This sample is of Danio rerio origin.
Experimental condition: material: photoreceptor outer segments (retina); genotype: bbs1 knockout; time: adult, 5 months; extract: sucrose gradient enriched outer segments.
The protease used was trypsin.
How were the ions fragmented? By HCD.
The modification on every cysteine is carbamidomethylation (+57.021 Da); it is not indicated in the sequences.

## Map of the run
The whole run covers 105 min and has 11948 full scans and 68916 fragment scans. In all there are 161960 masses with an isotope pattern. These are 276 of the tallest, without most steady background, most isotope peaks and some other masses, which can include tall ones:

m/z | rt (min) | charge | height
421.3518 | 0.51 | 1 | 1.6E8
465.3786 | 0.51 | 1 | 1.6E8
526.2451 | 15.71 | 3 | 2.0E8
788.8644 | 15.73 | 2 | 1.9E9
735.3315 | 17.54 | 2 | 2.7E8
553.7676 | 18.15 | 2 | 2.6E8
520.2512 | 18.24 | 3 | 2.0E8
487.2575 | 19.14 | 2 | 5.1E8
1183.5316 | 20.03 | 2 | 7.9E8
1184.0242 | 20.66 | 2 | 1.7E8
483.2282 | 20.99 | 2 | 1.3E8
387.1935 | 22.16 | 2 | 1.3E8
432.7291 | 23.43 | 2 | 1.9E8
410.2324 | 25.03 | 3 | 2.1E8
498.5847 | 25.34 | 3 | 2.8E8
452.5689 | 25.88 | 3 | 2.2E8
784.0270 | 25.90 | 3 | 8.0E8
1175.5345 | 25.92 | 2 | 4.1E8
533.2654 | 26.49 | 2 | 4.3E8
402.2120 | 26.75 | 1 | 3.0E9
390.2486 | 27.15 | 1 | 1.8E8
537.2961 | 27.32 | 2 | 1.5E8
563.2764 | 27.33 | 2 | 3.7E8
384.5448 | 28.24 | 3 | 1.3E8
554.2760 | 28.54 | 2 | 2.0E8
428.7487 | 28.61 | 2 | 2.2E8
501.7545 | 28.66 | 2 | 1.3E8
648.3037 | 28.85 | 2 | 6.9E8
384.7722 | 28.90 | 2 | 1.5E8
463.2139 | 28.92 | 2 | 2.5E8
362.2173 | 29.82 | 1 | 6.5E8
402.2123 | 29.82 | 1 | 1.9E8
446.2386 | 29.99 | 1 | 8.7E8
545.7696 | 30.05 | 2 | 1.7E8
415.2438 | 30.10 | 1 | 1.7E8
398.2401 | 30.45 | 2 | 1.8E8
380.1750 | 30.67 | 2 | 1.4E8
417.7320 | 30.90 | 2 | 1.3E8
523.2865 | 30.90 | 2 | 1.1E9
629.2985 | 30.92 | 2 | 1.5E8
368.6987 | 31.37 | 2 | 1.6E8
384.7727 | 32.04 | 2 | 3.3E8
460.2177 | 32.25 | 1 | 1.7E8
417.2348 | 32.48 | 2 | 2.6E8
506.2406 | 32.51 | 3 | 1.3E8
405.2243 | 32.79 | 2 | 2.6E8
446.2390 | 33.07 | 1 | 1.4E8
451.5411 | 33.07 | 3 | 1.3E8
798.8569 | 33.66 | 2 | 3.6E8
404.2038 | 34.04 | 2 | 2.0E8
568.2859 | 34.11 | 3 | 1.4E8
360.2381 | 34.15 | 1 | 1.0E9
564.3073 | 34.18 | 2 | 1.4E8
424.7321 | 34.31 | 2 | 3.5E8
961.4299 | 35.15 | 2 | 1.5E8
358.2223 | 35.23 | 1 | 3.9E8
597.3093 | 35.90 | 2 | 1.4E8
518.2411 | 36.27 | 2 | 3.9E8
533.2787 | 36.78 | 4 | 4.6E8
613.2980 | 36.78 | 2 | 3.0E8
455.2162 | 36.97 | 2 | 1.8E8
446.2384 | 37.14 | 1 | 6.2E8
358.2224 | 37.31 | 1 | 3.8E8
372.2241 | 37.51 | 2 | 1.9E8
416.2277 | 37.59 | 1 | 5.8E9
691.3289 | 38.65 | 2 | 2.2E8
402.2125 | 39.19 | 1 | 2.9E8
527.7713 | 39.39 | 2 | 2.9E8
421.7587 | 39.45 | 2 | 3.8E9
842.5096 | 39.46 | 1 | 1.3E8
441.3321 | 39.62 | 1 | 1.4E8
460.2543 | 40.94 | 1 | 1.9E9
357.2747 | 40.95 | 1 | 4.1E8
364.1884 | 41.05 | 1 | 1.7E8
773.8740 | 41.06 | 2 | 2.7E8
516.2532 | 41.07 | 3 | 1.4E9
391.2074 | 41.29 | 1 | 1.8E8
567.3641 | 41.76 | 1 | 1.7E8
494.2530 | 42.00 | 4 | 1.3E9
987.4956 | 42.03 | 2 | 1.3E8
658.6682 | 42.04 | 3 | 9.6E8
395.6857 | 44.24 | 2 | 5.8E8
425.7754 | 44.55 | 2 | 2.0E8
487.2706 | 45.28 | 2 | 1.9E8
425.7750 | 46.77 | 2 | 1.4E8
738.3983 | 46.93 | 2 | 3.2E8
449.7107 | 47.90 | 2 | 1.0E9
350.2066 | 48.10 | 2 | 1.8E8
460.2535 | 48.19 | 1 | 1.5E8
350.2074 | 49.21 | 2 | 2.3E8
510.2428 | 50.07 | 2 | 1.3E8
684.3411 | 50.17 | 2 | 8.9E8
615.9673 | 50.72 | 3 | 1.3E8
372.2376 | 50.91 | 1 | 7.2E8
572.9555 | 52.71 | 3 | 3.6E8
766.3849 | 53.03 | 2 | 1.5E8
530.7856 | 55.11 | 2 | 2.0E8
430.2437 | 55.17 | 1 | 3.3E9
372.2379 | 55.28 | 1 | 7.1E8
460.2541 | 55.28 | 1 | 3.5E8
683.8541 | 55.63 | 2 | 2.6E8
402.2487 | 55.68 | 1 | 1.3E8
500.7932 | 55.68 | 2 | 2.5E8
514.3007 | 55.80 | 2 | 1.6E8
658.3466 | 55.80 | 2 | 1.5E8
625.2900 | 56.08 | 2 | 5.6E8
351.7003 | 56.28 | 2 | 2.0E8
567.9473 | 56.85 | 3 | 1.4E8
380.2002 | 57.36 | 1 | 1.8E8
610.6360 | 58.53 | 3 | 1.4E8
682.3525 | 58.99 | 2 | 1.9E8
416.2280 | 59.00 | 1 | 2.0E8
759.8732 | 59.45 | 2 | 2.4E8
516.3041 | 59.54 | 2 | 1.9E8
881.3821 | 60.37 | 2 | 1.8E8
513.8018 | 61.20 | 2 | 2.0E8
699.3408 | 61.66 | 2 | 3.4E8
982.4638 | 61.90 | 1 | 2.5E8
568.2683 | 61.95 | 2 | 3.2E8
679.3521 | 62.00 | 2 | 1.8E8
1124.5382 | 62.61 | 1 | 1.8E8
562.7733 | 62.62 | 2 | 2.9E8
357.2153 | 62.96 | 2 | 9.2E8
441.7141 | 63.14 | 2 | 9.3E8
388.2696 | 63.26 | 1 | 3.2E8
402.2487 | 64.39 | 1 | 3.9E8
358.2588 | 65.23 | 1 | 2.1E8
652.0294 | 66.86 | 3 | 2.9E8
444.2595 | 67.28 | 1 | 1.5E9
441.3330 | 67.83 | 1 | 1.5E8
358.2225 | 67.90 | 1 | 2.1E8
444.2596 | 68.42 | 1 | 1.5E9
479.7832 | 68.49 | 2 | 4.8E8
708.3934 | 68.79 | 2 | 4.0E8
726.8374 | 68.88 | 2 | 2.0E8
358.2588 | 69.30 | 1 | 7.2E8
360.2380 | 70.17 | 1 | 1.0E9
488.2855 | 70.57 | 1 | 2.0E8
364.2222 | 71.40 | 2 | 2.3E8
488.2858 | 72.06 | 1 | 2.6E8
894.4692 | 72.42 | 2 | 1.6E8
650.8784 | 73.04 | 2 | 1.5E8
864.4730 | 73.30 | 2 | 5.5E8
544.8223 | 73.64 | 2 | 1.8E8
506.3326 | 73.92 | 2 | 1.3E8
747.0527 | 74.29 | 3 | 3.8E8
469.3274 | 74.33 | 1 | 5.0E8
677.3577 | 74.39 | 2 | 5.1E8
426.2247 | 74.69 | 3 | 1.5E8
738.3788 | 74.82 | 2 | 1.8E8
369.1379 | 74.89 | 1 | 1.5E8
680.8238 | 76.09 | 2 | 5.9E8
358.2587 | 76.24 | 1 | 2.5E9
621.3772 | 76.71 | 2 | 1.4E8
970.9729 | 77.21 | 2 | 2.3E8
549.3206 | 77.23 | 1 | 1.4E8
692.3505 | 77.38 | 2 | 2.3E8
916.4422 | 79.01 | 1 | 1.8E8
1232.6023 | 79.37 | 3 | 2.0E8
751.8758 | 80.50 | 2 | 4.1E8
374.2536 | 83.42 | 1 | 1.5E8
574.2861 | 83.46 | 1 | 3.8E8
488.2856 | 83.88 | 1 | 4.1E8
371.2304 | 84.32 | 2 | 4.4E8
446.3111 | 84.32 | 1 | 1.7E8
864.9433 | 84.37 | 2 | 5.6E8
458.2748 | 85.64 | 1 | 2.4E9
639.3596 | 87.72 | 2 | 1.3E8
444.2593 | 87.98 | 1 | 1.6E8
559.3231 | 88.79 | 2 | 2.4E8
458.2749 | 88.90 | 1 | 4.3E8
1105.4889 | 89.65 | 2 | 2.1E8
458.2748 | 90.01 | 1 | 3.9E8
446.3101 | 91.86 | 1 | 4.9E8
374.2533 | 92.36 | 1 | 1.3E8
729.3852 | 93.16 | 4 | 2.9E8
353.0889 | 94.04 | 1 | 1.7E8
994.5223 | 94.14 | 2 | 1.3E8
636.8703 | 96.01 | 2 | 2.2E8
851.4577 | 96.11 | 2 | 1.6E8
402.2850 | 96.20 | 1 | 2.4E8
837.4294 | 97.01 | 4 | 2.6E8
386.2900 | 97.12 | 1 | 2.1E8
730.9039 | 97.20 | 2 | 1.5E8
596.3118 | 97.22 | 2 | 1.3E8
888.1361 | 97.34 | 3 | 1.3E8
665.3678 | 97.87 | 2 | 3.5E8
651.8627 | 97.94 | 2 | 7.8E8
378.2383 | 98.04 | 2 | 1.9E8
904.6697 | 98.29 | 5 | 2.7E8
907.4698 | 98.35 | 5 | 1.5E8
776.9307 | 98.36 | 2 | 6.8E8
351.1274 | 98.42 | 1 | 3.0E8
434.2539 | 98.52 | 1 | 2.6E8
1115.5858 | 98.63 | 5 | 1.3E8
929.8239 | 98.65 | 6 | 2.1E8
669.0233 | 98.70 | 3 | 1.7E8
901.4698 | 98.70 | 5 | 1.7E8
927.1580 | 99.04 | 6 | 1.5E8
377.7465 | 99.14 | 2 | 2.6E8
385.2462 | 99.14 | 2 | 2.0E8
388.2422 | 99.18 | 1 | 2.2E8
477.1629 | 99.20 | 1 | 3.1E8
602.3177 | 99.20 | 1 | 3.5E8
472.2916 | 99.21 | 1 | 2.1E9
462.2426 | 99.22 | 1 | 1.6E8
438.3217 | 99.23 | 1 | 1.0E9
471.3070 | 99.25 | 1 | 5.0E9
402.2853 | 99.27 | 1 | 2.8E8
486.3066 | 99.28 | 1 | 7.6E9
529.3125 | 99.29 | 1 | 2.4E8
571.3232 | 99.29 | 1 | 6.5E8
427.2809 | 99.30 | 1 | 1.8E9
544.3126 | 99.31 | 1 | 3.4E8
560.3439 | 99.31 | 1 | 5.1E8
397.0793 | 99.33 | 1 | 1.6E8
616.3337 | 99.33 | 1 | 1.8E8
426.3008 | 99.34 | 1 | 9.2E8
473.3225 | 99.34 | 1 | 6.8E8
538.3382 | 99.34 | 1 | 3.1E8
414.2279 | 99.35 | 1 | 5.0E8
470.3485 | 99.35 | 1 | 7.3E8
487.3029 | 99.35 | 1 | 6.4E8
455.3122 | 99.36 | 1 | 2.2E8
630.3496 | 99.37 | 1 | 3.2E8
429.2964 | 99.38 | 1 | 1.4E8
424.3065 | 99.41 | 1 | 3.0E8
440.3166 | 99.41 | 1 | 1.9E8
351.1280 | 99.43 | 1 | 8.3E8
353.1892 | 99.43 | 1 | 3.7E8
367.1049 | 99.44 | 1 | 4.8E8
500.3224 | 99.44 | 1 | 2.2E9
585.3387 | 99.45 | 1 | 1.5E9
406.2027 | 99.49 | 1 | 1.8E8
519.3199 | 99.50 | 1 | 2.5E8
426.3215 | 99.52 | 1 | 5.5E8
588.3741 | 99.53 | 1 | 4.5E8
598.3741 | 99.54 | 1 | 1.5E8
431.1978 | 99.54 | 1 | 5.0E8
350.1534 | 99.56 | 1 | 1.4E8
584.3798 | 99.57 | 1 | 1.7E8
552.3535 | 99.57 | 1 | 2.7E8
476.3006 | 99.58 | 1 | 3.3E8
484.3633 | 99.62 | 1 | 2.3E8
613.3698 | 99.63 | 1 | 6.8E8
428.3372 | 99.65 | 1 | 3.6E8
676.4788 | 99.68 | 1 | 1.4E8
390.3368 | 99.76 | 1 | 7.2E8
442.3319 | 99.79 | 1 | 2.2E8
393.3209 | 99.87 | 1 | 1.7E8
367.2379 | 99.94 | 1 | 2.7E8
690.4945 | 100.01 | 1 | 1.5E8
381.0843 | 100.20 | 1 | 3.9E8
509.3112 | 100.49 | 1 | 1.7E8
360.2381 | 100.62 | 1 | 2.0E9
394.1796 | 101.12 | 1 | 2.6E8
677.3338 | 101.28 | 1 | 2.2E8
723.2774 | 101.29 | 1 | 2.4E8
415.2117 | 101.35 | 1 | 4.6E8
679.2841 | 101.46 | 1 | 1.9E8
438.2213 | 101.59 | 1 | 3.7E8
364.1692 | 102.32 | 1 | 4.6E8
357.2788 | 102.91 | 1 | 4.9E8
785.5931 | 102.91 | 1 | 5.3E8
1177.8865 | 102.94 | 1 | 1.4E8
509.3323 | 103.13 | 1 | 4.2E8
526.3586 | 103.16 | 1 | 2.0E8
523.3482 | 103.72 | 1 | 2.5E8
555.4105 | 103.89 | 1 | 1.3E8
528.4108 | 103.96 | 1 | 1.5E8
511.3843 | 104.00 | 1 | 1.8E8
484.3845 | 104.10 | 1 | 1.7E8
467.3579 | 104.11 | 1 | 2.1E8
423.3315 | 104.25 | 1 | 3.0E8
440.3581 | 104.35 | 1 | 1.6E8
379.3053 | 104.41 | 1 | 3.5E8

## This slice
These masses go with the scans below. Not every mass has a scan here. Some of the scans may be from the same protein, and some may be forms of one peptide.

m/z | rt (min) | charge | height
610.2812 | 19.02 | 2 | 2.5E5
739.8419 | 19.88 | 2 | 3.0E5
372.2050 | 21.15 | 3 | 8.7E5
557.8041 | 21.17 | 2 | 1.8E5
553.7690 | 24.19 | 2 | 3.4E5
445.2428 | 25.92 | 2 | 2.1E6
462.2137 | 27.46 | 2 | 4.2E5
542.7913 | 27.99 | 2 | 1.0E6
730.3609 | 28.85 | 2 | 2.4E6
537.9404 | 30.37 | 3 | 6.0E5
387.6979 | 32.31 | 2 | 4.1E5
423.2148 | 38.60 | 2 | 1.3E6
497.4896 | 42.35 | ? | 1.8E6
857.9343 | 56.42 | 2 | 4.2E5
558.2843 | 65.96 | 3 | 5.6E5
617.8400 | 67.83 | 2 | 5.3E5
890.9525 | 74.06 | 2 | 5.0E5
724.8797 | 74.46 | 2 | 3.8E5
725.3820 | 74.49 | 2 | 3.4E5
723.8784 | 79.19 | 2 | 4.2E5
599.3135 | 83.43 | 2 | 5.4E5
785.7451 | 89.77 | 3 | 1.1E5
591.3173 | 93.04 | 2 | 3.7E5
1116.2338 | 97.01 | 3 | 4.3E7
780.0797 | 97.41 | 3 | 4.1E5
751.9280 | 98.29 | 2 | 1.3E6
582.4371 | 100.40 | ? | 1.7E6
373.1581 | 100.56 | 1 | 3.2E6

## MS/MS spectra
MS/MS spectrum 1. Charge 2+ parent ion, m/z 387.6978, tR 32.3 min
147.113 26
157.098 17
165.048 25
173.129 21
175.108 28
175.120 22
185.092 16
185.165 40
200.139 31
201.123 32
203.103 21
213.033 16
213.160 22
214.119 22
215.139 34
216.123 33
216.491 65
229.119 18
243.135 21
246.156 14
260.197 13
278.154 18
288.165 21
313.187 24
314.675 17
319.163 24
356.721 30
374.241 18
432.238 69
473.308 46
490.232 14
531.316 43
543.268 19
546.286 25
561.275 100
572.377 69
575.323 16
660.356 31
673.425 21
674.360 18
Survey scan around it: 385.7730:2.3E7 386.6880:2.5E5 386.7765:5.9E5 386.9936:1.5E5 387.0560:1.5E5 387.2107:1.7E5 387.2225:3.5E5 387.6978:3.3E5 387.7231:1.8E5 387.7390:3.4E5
Marked peaks: {"175.120": "y1", "246.156": "y2", "432.238": "y3", "561.275": "y4", "660.356": "y5", "214.119": "b3", "543.268": "y4-H2O"}
Best candidate: GGVEWAR (90%)
Protein: Presequence protease, mitochondrial (pitrm1, Q7ZVZ6)

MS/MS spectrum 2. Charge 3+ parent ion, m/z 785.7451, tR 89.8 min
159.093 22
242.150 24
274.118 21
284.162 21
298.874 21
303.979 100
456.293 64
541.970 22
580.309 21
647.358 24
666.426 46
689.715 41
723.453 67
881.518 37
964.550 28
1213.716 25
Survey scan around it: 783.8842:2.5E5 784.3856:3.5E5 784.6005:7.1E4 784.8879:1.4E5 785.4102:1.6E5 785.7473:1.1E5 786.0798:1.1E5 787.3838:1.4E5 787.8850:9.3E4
Marked peaks: {"456.293": "y4", "666.426": "y6", "723.453": "y7", "881.518": "y9", "647.358": "y13-H2O++", "284.162": "b3-H2O", "242.150": "internal AGL", "274.118": "internal SW", "159.093": "W immonium"}
Best candidate: ITSWAQAGLDPSVM(ox)GTGPIPAIR isolated at M+1 (60%)
Protein: Acetyl-CoA acetyltransferase, cytosolic isoform X1 (acat2, A0AC58I1Y5), if the peptide is right

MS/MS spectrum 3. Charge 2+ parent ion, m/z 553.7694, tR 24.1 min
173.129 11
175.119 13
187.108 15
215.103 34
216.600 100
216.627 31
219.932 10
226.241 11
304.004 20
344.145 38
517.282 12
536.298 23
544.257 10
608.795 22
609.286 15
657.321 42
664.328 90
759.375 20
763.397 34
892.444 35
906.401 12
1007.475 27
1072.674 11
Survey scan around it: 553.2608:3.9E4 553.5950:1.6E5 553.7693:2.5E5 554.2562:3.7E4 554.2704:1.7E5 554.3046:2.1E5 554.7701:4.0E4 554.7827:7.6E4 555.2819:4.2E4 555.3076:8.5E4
Marked peaks: {"175.119": "y1", "664.328": "y6", "763.397": "y7", "892.444": "y8", "1007.475": "y9", "215.103": "b2", "344.145": "b3", "544.257": "b5", "187.108": "a2"}
Best candidate: VDEVTSDSVR (99%)
Protein: Contactin-1a (cntn1a, Q8AXZ4)

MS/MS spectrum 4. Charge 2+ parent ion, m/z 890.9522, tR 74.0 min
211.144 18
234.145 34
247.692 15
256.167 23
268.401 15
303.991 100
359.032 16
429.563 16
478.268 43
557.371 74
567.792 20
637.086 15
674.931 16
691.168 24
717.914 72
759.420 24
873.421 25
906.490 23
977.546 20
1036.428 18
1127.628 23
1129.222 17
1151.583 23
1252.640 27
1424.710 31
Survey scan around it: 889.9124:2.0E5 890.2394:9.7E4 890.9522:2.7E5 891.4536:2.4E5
Marked peaks: {"234.145": "y2", "557.371": "y5", "759.420": "y7", "906.490": "y8", "977.546": "y9", "1151.583": "y11", "1252.640": "y12", "1424.710": "y14", "256.167": "b3", "567.792": "y11-NH3++", "211.144": "internal PL"}
Best candidate: AALTGDTSSAFSDPLISK (99%)
Protein: Small ribosomal subunit protein uS7m (mrps7, Q498Z6)

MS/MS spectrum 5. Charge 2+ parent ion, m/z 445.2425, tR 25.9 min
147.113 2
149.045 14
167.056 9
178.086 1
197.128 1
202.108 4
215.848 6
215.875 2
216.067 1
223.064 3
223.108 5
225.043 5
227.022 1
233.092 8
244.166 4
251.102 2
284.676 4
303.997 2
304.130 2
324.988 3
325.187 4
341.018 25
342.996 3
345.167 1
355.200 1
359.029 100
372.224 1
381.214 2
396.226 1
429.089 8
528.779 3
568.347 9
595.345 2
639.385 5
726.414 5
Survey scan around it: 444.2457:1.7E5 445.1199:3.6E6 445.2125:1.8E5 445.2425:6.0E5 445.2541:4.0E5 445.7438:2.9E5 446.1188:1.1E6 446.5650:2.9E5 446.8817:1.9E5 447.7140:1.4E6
Marked peaks: {"147.113": "y1", "244.166": "y2", "372.224": "y3", "568.347": "y5", "284.676": "y5++", "639.385": "y6", "726.414": "y7", "251.102": "b2", "355.200": "y3-NH3", "233.092": "b2-H2O", "304.130": "b3-H2O", "223.108": "a2"}
Best candidate: YSAPVQPK (90%)

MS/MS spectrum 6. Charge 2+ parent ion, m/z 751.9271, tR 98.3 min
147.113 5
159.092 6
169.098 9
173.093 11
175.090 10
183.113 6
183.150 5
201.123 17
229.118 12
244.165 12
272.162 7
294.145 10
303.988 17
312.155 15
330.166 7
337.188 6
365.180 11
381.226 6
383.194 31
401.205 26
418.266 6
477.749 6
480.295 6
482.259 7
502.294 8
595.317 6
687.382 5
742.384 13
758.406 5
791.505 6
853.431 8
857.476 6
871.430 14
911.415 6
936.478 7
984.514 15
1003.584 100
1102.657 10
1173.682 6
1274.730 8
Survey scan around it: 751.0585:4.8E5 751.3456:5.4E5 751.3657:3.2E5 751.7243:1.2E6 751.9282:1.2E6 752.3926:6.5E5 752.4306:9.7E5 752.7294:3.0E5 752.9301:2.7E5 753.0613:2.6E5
Marked peaks: {"147.113": "y1", "418.266": "y4", "791.505": "y7", "1003.584": "y9", "502.294": "y9++", "1102.657": "y10", "1173.682": "y11", "1274.730": "y12", "229.118": "b2", "330.166": "b3", "401.205": "b4", "312.155": "b3-H2O", "383.194": "b4-H2O", "482.259": "b5-H2O", "201.123": "a2", "173.093": "internal TA", "272.162": "internal VTA"}
Best candidate: EVTAVPDLFLTAVK (99%)
Protein: Presequence protease, mitochondrial (pitrm1, Q7ZVZ6)
Further peaks fit a co-eluting peptide: AMPALQTQVDTLLEFDVHPK (3+, m/z 751.73): y2 244.165, y3 381.226, y4 480.295, y5 595.317, y6 742.384, y7 871.430, y8 984.514

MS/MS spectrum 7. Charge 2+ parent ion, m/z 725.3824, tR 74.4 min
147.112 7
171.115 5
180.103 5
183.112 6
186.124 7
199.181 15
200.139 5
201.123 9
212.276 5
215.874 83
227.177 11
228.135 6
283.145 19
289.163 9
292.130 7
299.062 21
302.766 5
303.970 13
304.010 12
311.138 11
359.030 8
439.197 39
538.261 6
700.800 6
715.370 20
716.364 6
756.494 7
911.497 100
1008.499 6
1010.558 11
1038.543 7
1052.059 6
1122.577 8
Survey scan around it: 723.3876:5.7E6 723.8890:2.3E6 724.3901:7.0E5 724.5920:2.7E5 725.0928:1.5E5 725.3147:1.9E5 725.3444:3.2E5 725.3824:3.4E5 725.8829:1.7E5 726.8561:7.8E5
Marked peaks: {"289.163": "y2", "715.370": "y6", "911.497": "y8", "1010.558": "y9", "311.138": "b2", "439.197": "b3", "538.261": "b4", "283.145": "a2", "716.364": "p-NH3++", "200.139": "internal QV-CO", "228.135": "internal QV", "292.130": "internal YQ"}
Best candidate: FYQVPVPLTDNR isolated at M+1 (85%)
Protein: Small ribosomal subunit protein uS7m (mrps7, Q498Z6)

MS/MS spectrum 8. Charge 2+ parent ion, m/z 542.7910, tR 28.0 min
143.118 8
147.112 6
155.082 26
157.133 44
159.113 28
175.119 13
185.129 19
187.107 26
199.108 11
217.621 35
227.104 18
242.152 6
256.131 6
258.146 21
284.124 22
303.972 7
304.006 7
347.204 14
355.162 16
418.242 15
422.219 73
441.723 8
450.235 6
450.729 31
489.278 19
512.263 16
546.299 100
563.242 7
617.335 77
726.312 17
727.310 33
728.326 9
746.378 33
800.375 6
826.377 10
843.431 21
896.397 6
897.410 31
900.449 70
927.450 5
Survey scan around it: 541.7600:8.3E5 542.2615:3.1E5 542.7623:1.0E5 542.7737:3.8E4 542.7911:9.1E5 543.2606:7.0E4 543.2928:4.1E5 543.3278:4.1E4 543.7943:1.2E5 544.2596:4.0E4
Marked peaks: {"175.119": "y1", "347.204": "y3", "418.242": "y4", "489.278": "y5", "546.299": "y6", "617.335": "y7", "746.378": "y8", "843.431": "y9", "422.219": "y9++", "900.449": "y10", "450.729": "y10++", "185.129": "b2", "242.152": "b3", "441.723": "y10-H2O++", "450.235": "b5-H2O", "157.133": "a2", "155.082": "internal GP", "199.108": "internal PE-CO", "227.104": "internal PE", "284.124": "internal GPE", "355.162": "internal GPEA"}
Best candidate: ALGPEAGAAATR (99%)
Protein: Presequence protease, mitochondrial (pitrm1, Q7ZVZ6)

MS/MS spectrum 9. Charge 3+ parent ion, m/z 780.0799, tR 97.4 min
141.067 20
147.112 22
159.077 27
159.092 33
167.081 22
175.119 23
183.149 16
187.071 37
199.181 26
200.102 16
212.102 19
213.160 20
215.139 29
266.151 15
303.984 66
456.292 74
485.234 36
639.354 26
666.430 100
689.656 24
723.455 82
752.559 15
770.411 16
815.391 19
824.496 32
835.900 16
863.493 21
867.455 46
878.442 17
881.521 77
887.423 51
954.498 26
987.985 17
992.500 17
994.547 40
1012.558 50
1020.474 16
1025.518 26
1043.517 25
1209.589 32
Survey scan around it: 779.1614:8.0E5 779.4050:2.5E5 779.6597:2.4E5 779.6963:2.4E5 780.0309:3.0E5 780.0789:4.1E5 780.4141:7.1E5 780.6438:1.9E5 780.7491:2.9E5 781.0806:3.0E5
Marked peaks: {"175.119": "y1", "456.292": "y4", "666.430": "y6", "723.455": "y7", "824.496": "y8", "881.521": "y9", "1012.558": "y10", "215.139": "b2", "1043.517": "b10", "994.547": "y10-H2O", "639.354": "y13-H2O++", "1209.589": "b12-H2O", "141.067": "internal GT-H2O", "159.077": "internal GT", "200.102": "internal AQ", "159.092": "W immonium"}
Best candidate: ITSWAQAGLDPSVMGTGPIPAIR (90%)
Protein: Acetyl-CoA acetyltransferase, cytosolic isoform X1 (acat2, A0AC58I1Y5)

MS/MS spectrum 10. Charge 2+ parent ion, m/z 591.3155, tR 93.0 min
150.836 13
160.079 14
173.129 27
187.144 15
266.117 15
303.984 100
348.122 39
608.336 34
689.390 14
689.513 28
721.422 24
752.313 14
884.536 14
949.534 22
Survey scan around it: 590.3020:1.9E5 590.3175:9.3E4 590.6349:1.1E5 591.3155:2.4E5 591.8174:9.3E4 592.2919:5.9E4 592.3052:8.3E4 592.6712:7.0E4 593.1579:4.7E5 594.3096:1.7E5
Marked peaks: {"608.336": "y6", "721.422": "y7", "949.534": "y9", "348.122": "b3"}
Best candidate: MTDIIGGLFSK (90%)
Protein: Mitochondrial import inner membrane translocase subunit TIM44 (timm44, Q5BLH8)

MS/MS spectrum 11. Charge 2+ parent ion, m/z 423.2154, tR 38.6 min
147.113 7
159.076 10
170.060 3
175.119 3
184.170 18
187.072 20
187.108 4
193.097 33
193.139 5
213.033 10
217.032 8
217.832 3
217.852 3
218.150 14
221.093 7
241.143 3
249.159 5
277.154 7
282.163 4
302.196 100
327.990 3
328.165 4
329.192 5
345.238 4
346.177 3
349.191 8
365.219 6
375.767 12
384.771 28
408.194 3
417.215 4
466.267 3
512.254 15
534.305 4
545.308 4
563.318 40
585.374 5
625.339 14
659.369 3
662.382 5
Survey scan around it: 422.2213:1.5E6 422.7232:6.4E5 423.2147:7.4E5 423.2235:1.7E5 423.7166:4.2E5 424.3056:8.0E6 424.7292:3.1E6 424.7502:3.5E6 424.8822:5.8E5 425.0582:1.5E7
Marked peaks: {"147.113": "y1", "218.150": "y2", "349.191": "y3", "512.254": "y4", "625.339": "y5", "221.093": "b2", "193.097": "a2", "408.194": "internal IYM"}
Best candidate: GYIYMAK (99%)
Protein: Cathepsin La isoform X1 (ctsla, A0A8M2BCJ2)

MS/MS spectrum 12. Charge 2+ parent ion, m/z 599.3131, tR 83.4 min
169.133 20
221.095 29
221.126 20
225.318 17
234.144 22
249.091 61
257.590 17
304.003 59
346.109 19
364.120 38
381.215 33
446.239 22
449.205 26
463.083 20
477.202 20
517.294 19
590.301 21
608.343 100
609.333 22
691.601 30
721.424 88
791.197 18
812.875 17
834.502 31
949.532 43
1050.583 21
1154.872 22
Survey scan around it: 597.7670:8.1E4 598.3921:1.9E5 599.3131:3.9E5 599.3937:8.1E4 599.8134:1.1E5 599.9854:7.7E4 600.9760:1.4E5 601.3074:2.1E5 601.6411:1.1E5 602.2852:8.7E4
Against scan 10, the neutral mass is about 16.00 Da heavier. Shared peaks include scan 10's y6, y7 and y9. Shifted by that mass: scan 10's b3 to 364.120.
Marked peaks: {"234.144": "y2", "381.215": "y3", "608.343": "y6", "721.424": "y7", "834.502": "y8", "949.532": "y9", "1050.583": "y10", "249.091": "b2", "364.120": "b3", "477.202": "b4", "346.109": "b3-H2O", "221.095": "a2", "449.205": "a4", "590.301": "p-H2O++"}
Best candidate: M(ox)TDIIGGLFSK (99%)
Protein: Mitochondrial import inner membrane translocase subunit TIM44 (timm44, Q5BLH8)

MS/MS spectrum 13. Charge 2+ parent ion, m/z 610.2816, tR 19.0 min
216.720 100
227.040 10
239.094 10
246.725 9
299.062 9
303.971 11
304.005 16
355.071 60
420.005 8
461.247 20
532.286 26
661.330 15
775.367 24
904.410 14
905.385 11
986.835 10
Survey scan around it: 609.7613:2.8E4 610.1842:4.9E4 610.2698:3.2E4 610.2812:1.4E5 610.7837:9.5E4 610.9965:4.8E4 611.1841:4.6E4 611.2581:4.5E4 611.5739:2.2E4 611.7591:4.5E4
Marked peaks: {"461.247": "y4", "532.286": "y5", "661.330": "y6", "775.367": "y7", "904.410": "y8"}
Best candidate: ESVENEASAQR (99%)
Protein: Contactin-1a (cntn1a, Q8AXZ4)

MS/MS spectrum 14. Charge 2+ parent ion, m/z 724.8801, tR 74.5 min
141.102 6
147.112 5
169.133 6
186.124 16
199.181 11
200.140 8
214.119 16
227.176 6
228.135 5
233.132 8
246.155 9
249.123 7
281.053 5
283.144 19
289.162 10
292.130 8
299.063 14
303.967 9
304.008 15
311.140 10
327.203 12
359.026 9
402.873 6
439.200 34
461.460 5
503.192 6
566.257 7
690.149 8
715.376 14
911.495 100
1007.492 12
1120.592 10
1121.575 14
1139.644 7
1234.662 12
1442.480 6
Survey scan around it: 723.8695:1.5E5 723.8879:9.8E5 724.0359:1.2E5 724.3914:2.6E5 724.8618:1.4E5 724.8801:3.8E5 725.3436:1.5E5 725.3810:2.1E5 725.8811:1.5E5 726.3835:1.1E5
Marked peaks: {"289.162": "y2", "715.376": "y6", "911.495": "y8", "311.140": "b2", "439.200": "b3", "283.144": "a2", "200.140": "internal QV-CO", "228.135": "internal QV", "292.130": "internal YQ"}
Best candidate: FYQVPVPLTDNR (85%)
Protein: Small ribosomal subunit protein uS7m (mrps7, Q498Z6)

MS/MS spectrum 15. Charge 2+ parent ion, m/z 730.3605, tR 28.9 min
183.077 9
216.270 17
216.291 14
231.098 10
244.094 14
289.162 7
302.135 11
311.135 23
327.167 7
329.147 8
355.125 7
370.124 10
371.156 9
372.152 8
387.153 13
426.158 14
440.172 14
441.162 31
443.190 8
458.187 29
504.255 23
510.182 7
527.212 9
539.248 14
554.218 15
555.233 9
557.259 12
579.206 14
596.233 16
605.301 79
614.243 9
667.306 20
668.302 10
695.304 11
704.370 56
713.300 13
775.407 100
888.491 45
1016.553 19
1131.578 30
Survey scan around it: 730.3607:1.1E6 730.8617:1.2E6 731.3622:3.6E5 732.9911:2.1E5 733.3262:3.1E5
Marked peaks: {"289.162": "y2", "504.255": "y4", "605.301": "y5", "704.370": "y6", "775.407": "y7", "888.491": "y8", "1016.553": "y9", "1131.578": "y10", "329.147": "b3", "183.077": "b2-H2O", "311.135": "b3-H2O", "426.158": "b4-H2O", "554.218": "b5-H2O", "667.306": "b6-H2O", "244.094": "internal QD", "372.152": "internal QDQ", "443.190": "internal AQDQ"}
Best candidate: EAQDQLAVTSQNR (99%)
Protein: Acetyl-CoA acetyltransferase, cytosolic isoform X1 (acat2, A0AC58I1Y5)

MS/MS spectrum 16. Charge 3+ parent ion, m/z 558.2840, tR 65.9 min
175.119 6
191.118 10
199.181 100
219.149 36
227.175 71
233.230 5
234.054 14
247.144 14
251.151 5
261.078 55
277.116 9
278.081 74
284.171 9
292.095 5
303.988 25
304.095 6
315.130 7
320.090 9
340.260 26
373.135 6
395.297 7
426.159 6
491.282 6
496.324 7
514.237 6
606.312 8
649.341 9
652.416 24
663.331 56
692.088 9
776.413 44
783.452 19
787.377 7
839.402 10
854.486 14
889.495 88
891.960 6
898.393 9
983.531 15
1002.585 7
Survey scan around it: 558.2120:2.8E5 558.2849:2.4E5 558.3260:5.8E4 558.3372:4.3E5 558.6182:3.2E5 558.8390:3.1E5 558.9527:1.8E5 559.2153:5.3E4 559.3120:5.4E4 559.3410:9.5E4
Marked peaks: {"284.171": "y2", "496.324": "y4", "652.416": "y6", "783.452": "y7", "854.486": "y8", "983.531": "y9", "787.377": "y14++", "247.144": "b2", "219.149": "a2"}
Best candidate: VFEANEEAMGVVLHK (99%)
Protein: Mitochondrial import inner membrane translocase subunit TIM44 (timm44, Q5BLH8)
Further peaks fit a co-eluting peptide: IILLGDSTVGK (2+, m/z 558.34): b2 227.175, b3 340.260, y5 491.282, y6 606.312, y7 663.331, y8 776.413, y9 889.495, y10 1002.585

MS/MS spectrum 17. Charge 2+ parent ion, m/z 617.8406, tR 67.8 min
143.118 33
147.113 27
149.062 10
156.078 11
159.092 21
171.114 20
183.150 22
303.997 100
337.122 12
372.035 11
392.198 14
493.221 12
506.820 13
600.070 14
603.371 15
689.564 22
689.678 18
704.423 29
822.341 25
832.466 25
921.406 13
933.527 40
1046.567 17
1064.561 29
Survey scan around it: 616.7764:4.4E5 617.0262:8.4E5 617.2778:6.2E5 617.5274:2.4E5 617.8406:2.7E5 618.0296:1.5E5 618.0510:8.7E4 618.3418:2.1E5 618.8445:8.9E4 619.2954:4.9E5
Marked peaks: {"147.113": "y1", "603.371": "y5", "704.423": "y6", "832.466": "y7", "933.527": "y8", "1064.561": "y9", "171.114": "b2", "1046.567": "y9-H2O", "143.118": "a2"}
Best candidate: GIMTQTLETIK (99%)
Protein: Small ribosomal subunit protein uS7m (mrps7, Q498Z6)

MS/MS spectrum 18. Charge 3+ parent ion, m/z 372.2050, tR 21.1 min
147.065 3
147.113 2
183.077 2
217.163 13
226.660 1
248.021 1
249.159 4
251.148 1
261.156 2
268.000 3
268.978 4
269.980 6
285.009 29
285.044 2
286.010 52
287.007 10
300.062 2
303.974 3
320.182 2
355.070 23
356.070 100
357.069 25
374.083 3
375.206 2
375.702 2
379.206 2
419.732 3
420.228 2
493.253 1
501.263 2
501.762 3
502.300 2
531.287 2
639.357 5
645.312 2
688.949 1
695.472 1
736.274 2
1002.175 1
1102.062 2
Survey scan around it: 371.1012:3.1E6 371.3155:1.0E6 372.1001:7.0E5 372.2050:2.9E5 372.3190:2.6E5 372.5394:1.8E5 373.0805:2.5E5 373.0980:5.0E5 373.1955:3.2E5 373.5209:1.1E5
Marked peaks: {"147.113": "y1", "261.156": "y2", "502.300": "y4", "639.357": "y5", "320.182": "y5++", "419.732": "y7++", "501.263": "y8++", "375.702": "y6-NH3++", "249.159": "a2", "501.762": "y8++ isotope"}
Best candidate: LYAQHLQNK (90%)
Protein: Presequence protease, mitochondrial (pitrm1, Q7ZVZ6)

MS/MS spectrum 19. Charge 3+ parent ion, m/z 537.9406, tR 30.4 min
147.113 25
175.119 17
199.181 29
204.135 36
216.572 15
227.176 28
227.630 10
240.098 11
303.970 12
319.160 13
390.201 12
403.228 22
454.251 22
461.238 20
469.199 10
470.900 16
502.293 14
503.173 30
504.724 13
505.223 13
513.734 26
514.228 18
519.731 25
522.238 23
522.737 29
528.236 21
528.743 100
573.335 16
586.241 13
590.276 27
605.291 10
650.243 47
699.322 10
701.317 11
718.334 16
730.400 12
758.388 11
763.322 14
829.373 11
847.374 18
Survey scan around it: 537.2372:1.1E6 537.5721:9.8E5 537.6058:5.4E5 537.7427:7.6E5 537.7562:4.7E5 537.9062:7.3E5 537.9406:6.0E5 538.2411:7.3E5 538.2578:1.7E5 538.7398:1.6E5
Marked peaks: {"175.119": "y1", "454.251": "y4", "227.630": "y4++", "730.400": "y6", "470.900": "y13+++", "522.737": "b10++", "513.734": "b10-H2O++", "514.228": "b10-NH3++"}
Best candidate: LSHDATGAQYLHAAR isolated at M+1 (60%)
Protein: Presequence protease, mitochondrial (pitrm1, Q7ZVZ6), if the peptide is right

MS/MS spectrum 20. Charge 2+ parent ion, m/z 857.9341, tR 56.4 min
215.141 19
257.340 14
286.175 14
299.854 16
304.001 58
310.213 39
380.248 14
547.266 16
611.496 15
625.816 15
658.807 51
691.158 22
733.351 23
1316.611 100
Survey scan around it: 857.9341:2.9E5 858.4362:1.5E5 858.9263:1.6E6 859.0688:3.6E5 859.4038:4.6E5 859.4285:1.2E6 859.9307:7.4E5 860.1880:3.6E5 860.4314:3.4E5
Marked peaks: {"733.351": "y7", "1316.611": "y13", "658.807": "y13++", "215.141": "b2", "310.213": "b3-H2O", "286.175": "internal TLA"}
Best candidate: ITLAPSNADVSVGEDAR (60%)
Protein: Contactin-1a (cntn1a, Q8AXZ4), if the peptide is right

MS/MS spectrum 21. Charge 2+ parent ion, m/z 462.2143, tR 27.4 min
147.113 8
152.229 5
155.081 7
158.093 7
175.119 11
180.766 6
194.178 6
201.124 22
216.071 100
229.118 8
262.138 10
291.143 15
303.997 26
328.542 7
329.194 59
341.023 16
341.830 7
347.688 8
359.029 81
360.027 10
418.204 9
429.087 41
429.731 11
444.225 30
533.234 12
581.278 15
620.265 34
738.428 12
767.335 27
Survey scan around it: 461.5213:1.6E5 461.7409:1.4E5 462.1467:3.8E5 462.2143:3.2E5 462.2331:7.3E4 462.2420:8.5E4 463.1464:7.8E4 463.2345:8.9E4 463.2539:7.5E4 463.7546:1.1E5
Marked peaks: {"175.119": "y1", "418.204": "y3", "533.234": "y4", "767.335": "y6", "620.265": "b6", "158.093": "y1-NH3"}
Best candidate: GVFSDNER (99%)
Protein: Presequence protease, mitochondrial (pitrm1, Q7ZVZ6)

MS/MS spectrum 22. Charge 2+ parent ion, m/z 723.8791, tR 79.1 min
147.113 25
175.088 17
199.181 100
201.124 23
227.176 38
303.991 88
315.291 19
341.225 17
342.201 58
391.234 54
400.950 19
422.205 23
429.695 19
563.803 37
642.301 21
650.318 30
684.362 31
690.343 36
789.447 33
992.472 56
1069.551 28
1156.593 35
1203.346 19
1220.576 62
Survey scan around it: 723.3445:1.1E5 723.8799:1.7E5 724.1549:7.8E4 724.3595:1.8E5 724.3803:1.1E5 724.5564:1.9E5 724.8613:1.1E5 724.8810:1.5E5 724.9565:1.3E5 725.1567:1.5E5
Marked peaks: {"147.113": "y1", "422.205": "y4", "650.318": "y6", "992.472": "y9", "1220.576": "y11", "227.176": "b2", "342.201": "b3", "684.362": "b6", "199.181": "a2"}
Best candidate: ILDIDNIDLAM(ox)GK (99%)
Protein: Mitochondrial import inner membrane translocase subunit TIM44 (timm44, Q5BLH8)

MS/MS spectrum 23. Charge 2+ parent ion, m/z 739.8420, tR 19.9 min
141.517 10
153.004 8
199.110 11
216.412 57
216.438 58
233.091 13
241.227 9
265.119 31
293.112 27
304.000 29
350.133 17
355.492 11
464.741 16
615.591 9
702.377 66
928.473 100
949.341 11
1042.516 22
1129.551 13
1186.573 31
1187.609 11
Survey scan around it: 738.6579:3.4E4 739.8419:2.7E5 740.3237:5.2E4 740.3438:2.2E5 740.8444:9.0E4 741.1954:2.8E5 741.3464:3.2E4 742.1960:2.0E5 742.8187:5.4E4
Marked peaks: {"702.377": "y7", "928.473": "y9", "464.741": "y9++", "1042.516": "y10", "1129.551": "y11", "1186.573": "y12", "293.112": "b2", "350.133": "b3", "265.119": "a2"}
Best candidate: YEGSNPEPTSAQAK (90%)
Protein: Vacuolar protein sorting-associated protein 26B (vps26b, Q7ZV03)

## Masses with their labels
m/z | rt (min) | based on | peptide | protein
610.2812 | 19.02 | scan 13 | ESVENEASAQR | cntn1a
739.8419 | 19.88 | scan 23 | YEGSNPEPTSAQAK | vps26b
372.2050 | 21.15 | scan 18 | LYAQHLQNK | pitrm1
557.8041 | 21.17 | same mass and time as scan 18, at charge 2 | LYAQHLQNK | pitrm1
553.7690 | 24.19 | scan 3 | VDEVTSDSVR | cntn1a
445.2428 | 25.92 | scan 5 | YSAPVQPK | -
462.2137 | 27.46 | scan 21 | GVFSDNER | pitrm1
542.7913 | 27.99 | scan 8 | ALGPEAGAAATR | pitrm1
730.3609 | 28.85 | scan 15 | EAQDQLAVTSQNR | acat2
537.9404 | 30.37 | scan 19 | LSHDATGAQYLHAAR isolated at M+1 (uncertain) | pitrm1, if the peptide is right
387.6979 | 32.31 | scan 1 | GGVEWAR | pitrm1
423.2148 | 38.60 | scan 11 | GYIYMAK | ctsla
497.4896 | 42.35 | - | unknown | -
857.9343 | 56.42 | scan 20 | ITLAPSNADVSVGEDAR (uncertain) | cntn1a, if the peptide is right
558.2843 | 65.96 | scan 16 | VFEANEEAMGVVLHK | timm44
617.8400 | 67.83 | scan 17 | GIMTQTLETIK | mrps7
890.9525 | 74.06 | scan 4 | AALTGDTSSAFSDPLISK | mrps7
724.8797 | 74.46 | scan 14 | FYQVPVPLTDNR | mrps7
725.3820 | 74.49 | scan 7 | FYQVPVPLTDNR isolated at M+1 | mrps7
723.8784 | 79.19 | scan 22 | ILDIDNIDLAM(ox)GK | timm44
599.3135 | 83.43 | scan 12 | M(ox)TDIIGGLFSK | timm44
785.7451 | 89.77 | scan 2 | ITSWAQAGLDPSVM(ox)GTGPIPAIR isolated at M+1 (uncertain) | acat2, if the peptide is right
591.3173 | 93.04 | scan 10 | MTDIIGGLFSK | timm44
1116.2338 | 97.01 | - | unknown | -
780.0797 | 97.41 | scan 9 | ITSWAQAGLDPSVMGTGPIPAIR | acat2
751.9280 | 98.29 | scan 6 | EVTAVPDLFLTAVK | pitrm1
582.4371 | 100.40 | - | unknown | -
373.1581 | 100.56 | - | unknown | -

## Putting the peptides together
- Scans 1, 6, 8, 18 and 21: 5 peptides of Presequence protease, mitochondrial (pitrm1, Q7ZVZ6). These scans cover residues 48-61, 203-219, 815-826 and 923-929 of its 1023 residues. Scan 19 may belong here too.
- Scans 3 and 13: 2 peptides of Contactin-1a (cntn1a, Q8AXZ4). These scans cover residues 625-634 and 861-871 of its 1032 residues. Scan 20 may belong here too.
- Scans 4, 7, 14 and 17: 3 peptides of Small ribosomal subunit protein uS7m (mrps7, Q498Z6). These scans cover residues 62-79, 95-105 and 153-164 of its 228 residues.
- Scans 9 and 15: 2 peptides of Acetyl-CoA acetyltransferase, cytosolic isoform X1 (acat2, A0AC58I1Y5). These scans cover residues 52-64 and 156-178 of its 273 residues. Scan 2 may belong here too.
- Scans 10, 12, 16 and 22: 3 peptides of Mitochondrial import inner membrane translocase subunit TIM44 (timm44, Q5BLH8). These scans cover residues 223-237, 283-293 and 369-381 of its 452 residues.